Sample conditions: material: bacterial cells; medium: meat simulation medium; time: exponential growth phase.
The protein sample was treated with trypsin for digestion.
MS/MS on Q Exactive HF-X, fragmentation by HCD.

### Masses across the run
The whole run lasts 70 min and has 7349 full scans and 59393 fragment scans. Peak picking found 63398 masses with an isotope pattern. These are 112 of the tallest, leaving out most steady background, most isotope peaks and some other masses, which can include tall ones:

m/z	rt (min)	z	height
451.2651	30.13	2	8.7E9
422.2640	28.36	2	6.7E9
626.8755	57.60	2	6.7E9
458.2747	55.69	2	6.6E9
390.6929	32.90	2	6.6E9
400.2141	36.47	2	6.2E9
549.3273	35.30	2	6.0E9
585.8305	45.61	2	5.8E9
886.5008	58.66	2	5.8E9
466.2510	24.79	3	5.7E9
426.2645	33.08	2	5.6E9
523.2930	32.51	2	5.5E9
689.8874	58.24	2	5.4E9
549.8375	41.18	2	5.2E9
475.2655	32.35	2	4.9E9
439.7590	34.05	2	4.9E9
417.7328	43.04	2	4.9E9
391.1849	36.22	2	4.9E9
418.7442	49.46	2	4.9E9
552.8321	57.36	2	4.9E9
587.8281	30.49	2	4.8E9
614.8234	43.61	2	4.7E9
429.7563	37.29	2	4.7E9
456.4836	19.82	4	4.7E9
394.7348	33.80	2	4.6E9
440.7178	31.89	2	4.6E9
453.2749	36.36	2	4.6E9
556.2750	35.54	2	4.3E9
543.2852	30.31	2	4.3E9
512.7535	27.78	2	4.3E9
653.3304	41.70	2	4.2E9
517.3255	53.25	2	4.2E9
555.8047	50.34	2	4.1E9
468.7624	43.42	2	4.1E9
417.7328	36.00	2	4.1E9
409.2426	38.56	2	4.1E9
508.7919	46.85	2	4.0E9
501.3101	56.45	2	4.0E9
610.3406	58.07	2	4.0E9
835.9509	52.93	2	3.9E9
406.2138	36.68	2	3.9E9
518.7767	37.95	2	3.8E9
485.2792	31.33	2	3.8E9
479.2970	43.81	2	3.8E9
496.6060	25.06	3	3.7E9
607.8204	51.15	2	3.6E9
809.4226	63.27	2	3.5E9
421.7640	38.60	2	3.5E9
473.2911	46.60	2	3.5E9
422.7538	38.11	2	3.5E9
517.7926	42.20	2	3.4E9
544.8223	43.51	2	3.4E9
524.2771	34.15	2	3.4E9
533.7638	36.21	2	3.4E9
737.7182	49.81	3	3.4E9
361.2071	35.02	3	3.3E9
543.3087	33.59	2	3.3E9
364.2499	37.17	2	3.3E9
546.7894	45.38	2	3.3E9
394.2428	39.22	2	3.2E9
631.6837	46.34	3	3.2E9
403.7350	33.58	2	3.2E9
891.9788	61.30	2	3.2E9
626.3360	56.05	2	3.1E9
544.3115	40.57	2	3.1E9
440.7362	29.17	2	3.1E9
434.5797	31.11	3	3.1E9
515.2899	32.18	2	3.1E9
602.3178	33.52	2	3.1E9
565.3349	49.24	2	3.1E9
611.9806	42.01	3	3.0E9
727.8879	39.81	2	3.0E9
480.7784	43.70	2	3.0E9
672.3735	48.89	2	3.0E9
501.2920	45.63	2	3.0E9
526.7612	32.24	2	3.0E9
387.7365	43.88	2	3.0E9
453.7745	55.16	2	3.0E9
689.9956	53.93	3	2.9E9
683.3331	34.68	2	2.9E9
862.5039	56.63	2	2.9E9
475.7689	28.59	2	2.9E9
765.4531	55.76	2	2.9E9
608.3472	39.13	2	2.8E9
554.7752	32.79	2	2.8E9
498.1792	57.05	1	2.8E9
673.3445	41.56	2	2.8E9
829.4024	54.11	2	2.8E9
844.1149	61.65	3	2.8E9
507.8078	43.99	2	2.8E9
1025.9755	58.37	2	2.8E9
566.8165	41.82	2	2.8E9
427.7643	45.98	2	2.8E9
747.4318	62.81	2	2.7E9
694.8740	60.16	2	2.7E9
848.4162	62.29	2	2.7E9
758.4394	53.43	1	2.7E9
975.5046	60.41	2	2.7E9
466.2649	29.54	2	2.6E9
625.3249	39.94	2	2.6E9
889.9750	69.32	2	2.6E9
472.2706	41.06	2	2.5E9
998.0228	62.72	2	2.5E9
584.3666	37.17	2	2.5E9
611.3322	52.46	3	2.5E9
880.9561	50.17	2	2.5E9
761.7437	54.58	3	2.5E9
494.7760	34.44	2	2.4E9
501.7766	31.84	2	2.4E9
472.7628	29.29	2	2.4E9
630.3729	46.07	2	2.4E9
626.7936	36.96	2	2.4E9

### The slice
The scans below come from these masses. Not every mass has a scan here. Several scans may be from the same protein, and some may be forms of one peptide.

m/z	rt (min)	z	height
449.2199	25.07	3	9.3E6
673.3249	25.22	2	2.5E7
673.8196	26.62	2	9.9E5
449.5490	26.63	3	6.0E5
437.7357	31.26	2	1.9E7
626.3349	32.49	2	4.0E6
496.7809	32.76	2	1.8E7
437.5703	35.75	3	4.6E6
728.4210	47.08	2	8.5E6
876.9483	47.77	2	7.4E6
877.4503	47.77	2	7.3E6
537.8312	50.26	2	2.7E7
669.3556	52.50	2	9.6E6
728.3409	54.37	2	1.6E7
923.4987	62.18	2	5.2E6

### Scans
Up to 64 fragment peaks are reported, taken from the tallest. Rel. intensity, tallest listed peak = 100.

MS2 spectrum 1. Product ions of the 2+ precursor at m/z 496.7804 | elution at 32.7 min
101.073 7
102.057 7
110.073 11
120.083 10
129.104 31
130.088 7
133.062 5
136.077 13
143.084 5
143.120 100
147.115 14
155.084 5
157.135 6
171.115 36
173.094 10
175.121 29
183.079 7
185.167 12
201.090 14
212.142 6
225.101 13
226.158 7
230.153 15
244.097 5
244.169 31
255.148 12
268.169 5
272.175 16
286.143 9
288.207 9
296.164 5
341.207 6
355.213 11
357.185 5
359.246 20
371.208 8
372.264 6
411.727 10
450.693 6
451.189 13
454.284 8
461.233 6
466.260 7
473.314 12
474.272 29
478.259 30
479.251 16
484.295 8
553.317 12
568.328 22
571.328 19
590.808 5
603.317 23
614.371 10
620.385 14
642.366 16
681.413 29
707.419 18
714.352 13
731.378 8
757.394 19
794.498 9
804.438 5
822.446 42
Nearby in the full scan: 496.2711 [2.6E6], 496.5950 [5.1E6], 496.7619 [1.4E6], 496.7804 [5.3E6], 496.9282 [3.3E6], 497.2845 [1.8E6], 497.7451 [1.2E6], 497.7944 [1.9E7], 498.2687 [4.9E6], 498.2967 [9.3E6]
Candidate sequences: {"GLDSFTKPK": "99%"}
Marked peaks:
120.083 → imm(F)
129.104 → y1-H2O
130.088 → y1-NH3
143.120 → a2
147.115 → y1
171.115 → b2
226.158 → y2-H2O
244.169 → y2
286.143 → b3
372.264 → y3
411.727 → y7^2+
451.189 → internal DSFT
473.314 → y4
620.385 → y5
707.419 → y6
731.378 → b7-H2O
804.438 → y7-H2O
822.446 → y7
Likely also present: VRDLSADQEDAIR (3+, m/z 496.59): y1 175.121, y2 288.207, y3 359.246, b3 371.208, y4 474.272, b4 484.295, b5 571.328, y5 603.317, b6 642.366, b7 757.394

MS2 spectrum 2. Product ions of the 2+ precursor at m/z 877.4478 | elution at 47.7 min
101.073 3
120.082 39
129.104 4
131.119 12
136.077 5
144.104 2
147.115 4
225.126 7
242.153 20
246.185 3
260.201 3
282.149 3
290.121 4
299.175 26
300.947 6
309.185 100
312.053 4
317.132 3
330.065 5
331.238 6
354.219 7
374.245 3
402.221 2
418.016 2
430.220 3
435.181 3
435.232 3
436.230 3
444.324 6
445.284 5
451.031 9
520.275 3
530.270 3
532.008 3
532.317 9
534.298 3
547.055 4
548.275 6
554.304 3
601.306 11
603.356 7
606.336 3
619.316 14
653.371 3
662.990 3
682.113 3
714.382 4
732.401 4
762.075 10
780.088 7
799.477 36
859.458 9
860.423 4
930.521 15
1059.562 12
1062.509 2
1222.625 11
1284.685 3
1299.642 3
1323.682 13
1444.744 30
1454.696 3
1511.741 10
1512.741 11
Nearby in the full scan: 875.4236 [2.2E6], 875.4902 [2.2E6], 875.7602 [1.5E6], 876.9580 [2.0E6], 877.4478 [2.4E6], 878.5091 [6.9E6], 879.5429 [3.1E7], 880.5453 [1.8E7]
Candidate sequences: {"LQGMTYEMPVASAQVK isolated at M+1": "99%"}
Marked peaks:
101.073 → imm(Q)
129.104 → y1-H2O
136.077 → imm(Y)
147.115 → y1
225.126 → b2-NH3
242.153 → b2
246.185 → y2
282.149 → b3-NH3
290.121 → internal GMT
299.175 → b3
317.132 → internal QGM
374.245 → y3
402.221 → a4
430.220 → b4
445.284 → y4
532.317 → y5
554.304 → internal PVASAQ
603.356 → y6
799.477 → y8
930.521 → y9
1059.562 → y10
1222.625 → y11
1323.682 → y12
1511.741 → y14
1512.741 → y14 M+1

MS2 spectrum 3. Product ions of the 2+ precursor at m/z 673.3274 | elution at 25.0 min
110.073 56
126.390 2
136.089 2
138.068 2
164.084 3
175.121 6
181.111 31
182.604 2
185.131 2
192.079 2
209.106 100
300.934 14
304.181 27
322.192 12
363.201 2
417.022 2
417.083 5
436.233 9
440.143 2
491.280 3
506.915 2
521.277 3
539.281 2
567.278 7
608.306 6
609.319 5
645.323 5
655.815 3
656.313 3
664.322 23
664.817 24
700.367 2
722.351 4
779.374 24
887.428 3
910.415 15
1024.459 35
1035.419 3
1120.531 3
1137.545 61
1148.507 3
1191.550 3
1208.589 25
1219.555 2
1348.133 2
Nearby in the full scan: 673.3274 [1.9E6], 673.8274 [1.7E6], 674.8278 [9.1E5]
Candidate sequences: {"HALNMGNSGTSTR": "99%"}
Marked peaks:
110.073 → imm(H)
175.121 → y1
181.111 → a2
185.131 → internal AL
209.106 → b2
304.181 → b3-H2O
322.192 → b3
363.201 → y3
436.233 → b4
521.277 → y5
539.281 → a5
567.278 → b5
608.306 → y6
664.322 → precursor-H2O^2+
664.817 → precursor-NH3^2+
722.351 → y7
779.374 → y8
910.415 → y9
1024.459 → y10
1137.545 → y11
1191.550 → y12-NH3
1208.589 → y12

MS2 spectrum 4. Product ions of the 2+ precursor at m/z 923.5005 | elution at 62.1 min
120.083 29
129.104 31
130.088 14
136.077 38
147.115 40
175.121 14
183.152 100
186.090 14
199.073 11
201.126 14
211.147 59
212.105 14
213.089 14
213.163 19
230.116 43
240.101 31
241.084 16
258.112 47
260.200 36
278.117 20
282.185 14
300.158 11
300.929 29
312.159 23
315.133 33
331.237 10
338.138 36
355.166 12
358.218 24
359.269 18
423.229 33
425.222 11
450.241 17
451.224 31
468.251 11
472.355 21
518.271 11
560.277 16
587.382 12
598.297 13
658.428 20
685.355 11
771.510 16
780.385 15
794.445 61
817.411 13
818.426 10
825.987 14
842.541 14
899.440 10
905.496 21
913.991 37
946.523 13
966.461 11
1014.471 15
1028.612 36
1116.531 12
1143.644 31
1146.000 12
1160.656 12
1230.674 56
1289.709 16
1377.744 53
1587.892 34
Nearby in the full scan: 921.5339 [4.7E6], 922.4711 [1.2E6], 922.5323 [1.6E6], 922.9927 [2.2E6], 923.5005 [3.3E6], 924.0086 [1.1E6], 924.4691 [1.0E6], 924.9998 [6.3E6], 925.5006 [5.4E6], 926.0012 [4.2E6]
Candidate sequences: {"QEPIFSDGEALADIVIK isolated at M+1": "99%"}
Marked peaks:
120.083 → imm(F)
129.104 → y1-H2O
130.088 → y1-NH3
147.115 → y1
183.152 → internal PI-CO
211.147 → internal PI
213.163 → internal IV
230.116 → a2
240.101 → b2-H2O
241.084 → b2-NH3
258.112 → b2
260.200 → y2
300.158 → internal LAD
338.138 → b3-NH3
355.166 → b3
358.218 → internal PIF
359.269 → y3
450.241 → b4-H2O
451.224 → b4-NH3
468.251 → b4
472.355 → y4
560.277 → internal PIFSD
587.382 → y5
598.297 → b5-NH3
658.428 → y6
771.510 → y7
794.445 → y15^2+
842.541 → y8
913.991 → precursor-H2O^2+
1028.612 → y10
1143.644 → y11
1230.674 → y12
1377.744 → y13
1587.892 → y15

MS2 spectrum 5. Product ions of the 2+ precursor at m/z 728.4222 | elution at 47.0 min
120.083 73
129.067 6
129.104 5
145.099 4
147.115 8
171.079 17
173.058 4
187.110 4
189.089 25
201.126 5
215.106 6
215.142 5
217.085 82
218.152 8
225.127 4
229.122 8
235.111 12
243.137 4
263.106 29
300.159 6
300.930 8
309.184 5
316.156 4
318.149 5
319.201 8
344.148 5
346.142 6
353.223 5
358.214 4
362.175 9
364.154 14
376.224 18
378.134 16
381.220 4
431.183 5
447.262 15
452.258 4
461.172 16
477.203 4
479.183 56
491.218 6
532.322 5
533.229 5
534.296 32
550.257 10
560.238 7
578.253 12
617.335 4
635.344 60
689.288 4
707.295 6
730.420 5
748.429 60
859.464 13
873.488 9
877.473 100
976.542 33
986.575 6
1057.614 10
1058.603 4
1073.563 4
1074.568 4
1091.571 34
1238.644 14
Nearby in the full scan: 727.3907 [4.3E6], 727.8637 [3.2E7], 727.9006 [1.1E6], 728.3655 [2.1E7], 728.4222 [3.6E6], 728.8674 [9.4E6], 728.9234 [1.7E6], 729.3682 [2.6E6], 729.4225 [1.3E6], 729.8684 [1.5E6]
Candidate sequences: {"ELGVAINQVGSQIK": "90%"}
Marked peaks:
129.104 → y1-H2O
147.115 → y1
215.142 → a2
225.127 → b2-H2O
243.137 → b2
300.159 → b3
381.220 → b4-H2O
452.258 → b5-H2O
873.488 → y8
986.575 → y9
1057.614 → y10
Likely also present: TDFDVELTSAGTAK (2+, m/z 727.86): b2 217.085, y2 218.152, y3 319.201, b3 364.154, y4 376.224, y5 447.262, b4 479.183, y6 534.296, b5 578.253, y7 635.344, b6 707.295, y8 748.429, y9 877.473, y10 976.542, y11 1091.571, y12 1238.644

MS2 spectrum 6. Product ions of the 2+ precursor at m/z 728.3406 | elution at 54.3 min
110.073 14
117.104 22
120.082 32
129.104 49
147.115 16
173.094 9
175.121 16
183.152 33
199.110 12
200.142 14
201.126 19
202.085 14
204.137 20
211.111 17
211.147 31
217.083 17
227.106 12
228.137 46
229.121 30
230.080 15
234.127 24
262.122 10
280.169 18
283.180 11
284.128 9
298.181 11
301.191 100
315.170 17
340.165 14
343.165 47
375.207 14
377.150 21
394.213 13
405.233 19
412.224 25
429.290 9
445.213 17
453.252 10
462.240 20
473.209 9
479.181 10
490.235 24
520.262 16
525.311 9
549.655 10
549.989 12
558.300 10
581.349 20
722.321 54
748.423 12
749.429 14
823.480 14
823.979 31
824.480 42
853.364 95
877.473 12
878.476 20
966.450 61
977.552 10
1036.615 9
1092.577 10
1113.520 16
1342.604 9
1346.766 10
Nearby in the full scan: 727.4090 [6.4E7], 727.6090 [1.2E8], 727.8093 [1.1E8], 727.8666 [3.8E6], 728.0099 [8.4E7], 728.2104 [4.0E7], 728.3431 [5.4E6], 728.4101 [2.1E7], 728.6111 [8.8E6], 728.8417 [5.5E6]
Candidate sequences: {"IDNFLMSDDVMR": "99%"}
Marked peaks:
120.082 → imm(F)
175.121 → y1
201.126 → a2
211.111 → b2-H2O
229.121 → b2
315.170 → a3
343.165 → b3
375.207 → internal NFL
377.150 → internal DNF
405.233 → y3
462.240 → a4
473.209 → b4-NH3
490.235 → b4
520.262 → y4
722.321 → y6
853.364 → y7
966.450 → y8
1113.520 → y9
1342.604 → y11

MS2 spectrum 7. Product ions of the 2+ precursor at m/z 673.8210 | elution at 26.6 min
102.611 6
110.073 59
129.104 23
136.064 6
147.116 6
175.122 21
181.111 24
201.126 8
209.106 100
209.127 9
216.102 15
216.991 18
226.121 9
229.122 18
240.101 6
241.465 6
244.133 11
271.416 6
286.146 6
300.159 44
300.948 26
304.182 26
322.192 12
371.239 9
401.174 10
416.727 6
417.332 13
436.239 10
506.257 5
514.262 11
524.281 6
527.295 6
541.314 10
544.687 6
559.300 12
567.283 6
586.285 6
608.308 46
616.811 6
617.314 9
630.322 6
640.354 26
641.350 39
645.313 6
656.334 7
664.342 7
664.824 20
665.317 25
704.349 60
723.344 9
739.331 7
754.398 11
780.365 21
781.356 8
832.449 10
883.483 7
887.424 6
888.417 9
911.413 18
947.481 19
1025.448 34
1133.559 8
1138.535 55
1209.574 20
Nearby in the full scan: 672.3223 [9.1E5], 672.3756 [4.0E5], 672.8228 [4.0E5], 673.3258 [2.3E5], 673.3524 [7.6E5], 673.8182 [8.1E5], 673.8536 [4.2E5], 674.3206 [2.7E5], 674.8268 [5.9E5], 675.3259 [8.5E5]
Relative to scan 3, this peptide measures about 0.99 Da heavier. Shared peaks include that scan's b2, b3, b4, b5, y1 and y6. Moved by the same mass: scan 3's y7 to 723.344, y8 to 780.365, y10 to 1025.448, y11 to 1138.535, y12 to 1209.574.
Candidate sequences: {"HALNMGN[+0.9840]SGTSTR": "99%"}
Marked peaks:
110.073 → imm(H)
175.122 → y1
181.111 → a2
209.106 → b2
304.182 → b3-H2O
322.192 → b3
436.239 → b4
567.283 → b5
608.308 → y6
723.344 → y7
739.331 → b7
780.365 → y8
1025.448 → y10
1138.535 → y11
1209.574 → y12

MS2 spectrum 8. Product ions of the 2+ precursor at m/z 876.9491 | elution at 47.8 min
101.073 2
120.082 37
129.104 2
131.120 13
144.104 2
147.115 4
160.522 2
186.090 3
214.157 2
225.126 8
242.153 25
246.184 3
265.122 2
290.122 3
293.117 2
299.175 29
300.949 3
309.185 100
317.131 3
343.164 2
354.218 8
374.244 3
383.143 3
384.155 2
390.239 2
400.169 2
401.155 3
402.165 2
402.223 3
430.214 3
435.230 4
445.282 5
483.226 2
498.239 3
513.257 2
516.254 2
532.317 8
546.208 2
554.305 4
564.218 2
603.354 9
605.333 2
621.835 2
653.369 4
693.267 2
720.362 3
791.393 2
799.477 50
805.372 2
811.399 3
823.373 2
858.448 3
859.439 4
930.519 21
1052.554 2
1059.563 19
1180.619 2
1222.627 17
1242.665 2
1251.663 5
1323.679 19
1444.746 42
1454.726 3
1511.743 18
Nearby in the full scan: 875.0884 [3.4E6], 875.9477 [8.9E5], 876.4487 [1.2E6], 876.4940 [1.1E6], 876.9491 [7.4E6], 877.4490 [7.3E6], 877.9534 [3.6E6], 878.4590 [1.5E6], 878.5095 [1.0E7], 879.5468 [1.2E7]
Candidate sequences: {"LQGMTYEMPVASAQVK": "99%"}
Marked peaks:
101.073 → imm(Q)
129.104 → y1-H2O
147.115 → y1
186.090 → internal QG
214.157 → a2
225.126 → b2-NH3
242.153 → b2
246.184 → y2
265.122 → internal TY
290.122 → internal GMT
293.117 → internal YE
299.175 → b3
317.131 → internal QGM
374.244 → y3
402.223 → a4
430.214 → b4
445.282 → y4
513.257 → b5-H2O
532.317 → y5
603.354 → y6
799.477 → y8
805.372 → b7-H2O
811.399 → y15-H2O^2+
823.373 → b7
930.519 → y9
1059.563 → y10
1222.627 → y11
1323.679 → y12
1454.726 → y13
1511.743 → y14

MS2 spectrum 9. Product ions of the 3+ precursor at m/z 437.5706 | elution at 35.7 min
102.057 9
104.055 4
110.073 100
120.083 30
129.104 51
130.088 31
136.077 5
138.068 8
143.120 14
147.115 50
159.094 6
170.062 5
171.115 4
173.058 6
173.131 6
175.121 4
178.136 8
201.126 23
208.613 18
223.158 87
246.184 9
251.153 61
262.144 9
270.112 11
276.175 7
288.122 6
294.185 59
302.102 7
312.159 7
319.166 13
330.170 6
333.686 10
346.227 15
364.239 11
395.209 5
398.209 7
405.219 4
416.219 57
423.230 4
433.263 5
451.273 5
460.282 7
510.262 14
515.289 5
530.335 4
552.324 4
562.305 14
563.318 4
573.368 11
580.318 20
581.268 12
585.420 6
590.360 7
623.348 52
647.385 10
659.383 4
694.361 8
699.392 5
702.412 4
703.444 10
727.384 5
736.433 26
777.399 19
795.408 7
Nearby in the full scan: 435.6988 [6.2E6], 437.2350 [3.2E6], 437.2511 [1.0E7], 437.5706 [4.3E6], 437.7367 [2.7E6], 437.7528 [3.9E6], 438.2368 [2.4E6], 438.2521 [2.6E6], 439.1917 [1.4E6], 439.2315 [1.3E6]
Candidate sequences: {"SGLHGEITVPGDK isolated at M+1": "99%"}
Marked peaks:
102.057 → imm(E)
110.073 → imm(H)
129.104 → y1-H2O
130.088 → y1-NH3
147.115 → y1
208.613 → y4^2+
262.144 → y2
270.112 → internal PGD
319.166 → y3
395.209 → b4
398.209 → b8^2+
416.219 → y4
515.289 → y5
694.361 → b7
777.399 → b8-H2O
795.408 → b8

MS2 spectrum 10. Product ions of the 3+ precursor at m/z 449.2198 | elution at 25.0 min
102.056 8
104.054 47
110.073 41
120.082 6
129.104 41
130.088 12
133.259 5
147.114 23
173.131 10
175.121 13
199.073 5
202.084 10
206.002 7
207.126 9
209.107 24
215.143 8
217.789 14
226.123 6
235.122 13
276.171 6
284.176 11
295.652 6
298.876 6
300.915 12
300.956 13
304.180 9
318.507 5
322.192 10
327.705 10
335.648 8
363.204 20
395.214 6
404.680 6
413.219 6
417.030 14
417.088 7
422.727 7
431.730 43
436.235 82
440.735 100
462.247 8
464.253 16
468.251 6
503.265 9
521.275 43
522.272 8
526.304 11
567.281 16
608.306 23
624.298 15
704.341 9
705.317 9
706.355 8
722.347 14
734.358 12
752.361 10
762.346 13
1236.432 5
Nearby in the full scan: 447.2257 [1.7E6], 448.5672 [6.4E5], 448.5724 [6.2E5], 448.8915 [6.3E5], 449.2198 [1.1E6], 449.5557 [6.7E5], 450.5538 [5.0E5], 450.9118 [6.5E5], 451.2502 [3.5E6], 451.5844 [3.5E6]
The same neutral mass as scan 3, in a different charge state and at about the same time. Recurring here: that scan's b3, b4, b5, y1, y3, y5, y6 and y7.
Candidate sequences: {"HALNMGNSGTSTR": "99%"}
Marked peaks:
104.054 → imm(M)
110.073 → imm(H)
175.121 → y1
202.084 → internal NS
209.107 → b2
276.171 → y2
295.652 → y6-H2O^2+
304.180 → b3-H2O
322.192 → b3
363.204 → y3
404.680 → b8-NH3^2+
436.235 → b4
464.253 → y4
503.265 → y5-H2O
521.275 → y5
567.281 → b5
608.306 → y6
624.298 → b6
704.341 → y7-H2O
705.317 → y7-NH3
722.347 → y7
762.346 → y8-NH3

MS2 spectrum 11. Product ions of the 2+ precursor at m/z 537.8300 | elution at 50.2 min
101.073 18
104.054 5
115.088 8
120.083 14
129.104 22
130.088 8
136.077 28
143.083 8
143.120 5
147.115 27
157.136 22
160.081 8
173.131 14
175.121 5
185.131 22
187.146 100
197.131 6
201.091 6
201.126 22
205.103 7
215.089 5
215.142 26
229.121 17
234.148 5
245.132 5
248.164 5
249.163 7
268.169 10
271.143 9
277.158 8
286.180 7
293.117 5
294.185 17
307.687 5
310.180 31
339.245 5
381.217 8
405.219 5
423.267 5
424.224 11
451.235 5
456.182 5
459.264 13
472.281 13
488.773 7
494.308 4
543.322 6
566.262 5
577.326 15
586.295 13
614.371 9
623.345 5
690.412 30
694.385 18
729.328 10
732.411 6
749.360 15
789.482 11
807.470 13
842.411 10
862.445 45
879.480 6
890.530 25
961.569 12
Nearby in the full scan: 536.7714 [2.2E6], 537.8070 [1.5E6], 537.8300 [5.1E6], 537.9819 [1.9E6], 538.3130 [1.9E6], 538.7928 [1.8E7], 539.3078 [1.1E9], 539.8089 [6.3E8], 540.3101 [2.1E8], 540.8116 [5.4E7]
Candidate sequences: {"IATVISELTK": "99%"}
Marked peaks:
129.104 → y1-H2O
130.088 → y1-NH3
147.115 → y1
157.136 → a2
185.131 → b2
248.164 → y2
268.169 → b3-H2O
286.180 → b3
472.281 → y4-H2O
577.326 → y5
690.412 → y6
789.482 → y7
890.530 → y8
961.569 → y9
Likely also present: MTLYDFER (2+, m/z 537.76): y1 175.121, y3 451.235, y4 566.262, y5 729.328, y6 842.411

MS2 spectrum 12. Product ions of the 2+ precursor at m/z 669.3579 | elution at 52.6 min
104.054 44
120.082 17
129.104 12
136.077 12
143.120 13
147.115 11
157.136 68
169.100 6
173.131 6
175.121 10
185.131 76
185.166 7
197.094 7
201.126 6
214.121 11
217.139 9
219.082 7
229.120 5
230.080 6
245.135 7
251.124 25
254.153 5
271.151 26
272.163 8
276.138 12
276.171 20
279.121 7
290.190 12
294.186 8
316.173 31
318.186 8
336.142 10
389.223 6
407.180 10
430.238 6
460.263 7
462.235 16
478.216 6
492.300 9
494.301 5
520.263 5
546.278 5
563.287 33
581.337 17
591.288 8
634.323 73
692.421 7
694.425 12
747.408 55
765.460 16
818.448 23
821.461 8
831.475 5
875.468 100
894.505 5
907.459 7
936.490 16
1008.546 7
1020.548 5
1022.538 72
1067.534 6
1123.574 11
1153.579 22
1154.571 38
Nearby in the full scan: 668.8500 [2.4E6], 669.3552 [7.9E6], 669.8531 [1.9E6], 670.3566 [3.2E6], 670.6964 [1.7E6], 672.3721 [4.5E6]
Candidate sequences: {"ALMFGAIATGETR": "99%"}
Marked peaks:
104.054 → imm(M)
120.082 → imm(F)
157.136 → a2
175.121 → y1
185.131 → b2
217.139 → internal LM-CO
245.135 → internal LM
251.124 → internal MF-CO
276.138 → internal FGA
276.171 → y2
279.121 → internal MF
316.173 → b3
336.142 → internal MFG
389.223 → internal FGAI
407.180 → internal MFGA
462.235 → y4
520.263 → b5
563.287 → y5
634.323 → y6
747.408 → y7
818.448 → y8
875.468 → y9
1022.538 → y10
1153.579 → y11
Likely also present: AISMDETVGFIR (2+, m/z 669.85): b3 272.163, y4 492.300, y6 692.421, y7 821.461, y8 936.490, y9 1067.534, y10 1154.571

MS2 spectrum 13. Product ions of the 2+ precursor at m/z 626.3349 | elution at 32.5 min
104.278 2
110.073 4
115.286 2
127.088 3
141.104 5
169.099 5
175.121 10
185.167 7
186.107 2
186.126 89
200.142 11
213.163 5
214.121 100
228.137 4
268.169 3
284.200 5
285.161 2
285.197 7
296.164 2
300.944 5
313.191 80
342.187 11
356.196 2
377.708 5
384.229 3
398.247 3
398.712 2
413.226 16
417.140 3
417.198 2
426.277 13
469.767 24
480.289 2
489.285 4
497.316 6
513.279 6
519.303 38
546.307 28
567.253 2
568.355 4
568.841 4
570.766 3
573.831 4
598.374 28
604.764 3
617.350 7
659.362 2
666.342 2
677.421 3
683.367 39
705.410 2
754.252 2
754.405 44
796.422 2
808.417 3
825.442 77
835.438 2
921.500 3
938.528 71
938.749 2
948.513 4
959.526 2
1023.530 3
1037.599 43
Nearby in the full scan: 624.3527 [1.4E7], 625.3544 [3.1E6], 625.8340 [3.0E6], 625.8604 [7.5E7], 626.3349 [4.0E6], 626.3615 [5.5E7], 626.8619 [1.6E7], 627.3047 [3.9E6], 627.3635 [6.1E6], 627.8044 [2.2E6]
Candidate sequences: no confident match

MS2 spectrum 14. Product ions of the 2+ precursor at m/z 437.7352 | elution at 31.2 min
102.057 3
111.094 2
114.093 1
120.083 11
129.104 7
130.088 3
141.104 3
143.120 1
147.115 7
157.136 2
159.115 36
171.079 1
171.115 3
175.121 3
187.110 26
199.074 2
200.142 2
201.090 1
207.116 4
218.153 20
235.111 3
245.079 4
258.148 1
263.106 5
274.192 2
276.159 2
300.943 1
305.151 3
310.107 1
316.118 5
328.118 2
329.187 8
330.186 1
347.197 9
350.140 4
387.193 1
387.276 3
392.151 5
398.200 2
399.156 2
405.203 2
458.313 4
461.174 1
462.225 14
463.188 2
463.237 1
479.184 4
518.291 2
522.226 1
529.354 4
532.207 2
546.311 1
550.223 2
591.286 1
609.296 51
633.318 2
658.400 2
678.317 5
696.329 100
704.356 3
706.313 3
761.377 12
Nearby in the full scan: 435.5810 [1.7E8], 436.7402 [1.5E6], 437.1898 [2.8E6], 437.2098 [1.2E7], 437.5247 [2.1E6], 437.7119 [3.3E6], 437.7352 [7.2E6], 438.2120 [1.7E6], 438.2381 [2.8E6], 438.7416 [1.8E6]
Candidate sequences: {"LGADIEEK": "90%"}
Marked peaks:
102.057 → imm(E)
129.104 → y1-H2O
130.088 → y1-NH3
143.120 → a2
147.115 → y1
171.115 → b2
258.148 → y2-H2O
276.159 → y2
387.193 → y3-H2O
405.203 → y3
518.291 → y4
633.318 → y5
704.356 → y6
761.377 → y7
Likely also present: ESEAALVR (2+, m/z 437.74): y1 175.121, y2 274.192, y3 387.276, y4 458.313, y5 529.354, y6 658.400

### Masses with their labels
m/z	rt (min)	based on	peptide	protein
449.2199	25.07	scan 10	HALNMGNSGTSTR	aroA
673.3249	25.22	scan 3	HALNMGNSGTSTR	aroA
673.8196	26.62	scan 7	HALNMGN[+0.9840]SGTSTR	aroA
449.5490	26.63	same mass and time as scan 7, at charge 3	HALNMGN[+0.9840]SGTSTR	aroA
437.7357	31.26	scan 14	LGADIEEK	aroA
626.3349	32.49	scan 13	not assigned	-
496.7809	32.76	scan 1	GLDSFTKPK	aroA
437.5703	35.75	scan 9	SGLHGEITVPGDK isolated at M+1	aroA
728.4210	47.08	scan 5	ELGVAINQVGSQIK	aroA
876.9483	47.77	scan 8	LQGMTYEMPVASAQVK	aroA
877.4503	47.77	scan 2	LQGMTYEMPVASAQVK isolated at M+1	aroA
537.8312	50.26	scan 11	IATVISELTK	aroA
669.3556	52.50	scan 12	ALMFGAIATGETR	aroA
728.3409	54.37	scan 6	IDNFLMSDDVMR	aroA
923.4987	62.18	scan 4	QEPIFSDGEALADIVIK isolated at M+1	aroA

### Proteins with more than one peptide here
- Scans 1, 2, 3, 4, 5, 6, 7, 8, 9, 10, 11, 12 and 14: 10 peptides of 3-phosphoshikimate 1-carboxyvinyltransferase (aroA, A0ABM9V0U9). These scans cover residues 10-22, 28-52, 59-72, 77-98, 156-171, 279-295 and 346-363 of its 434 residues.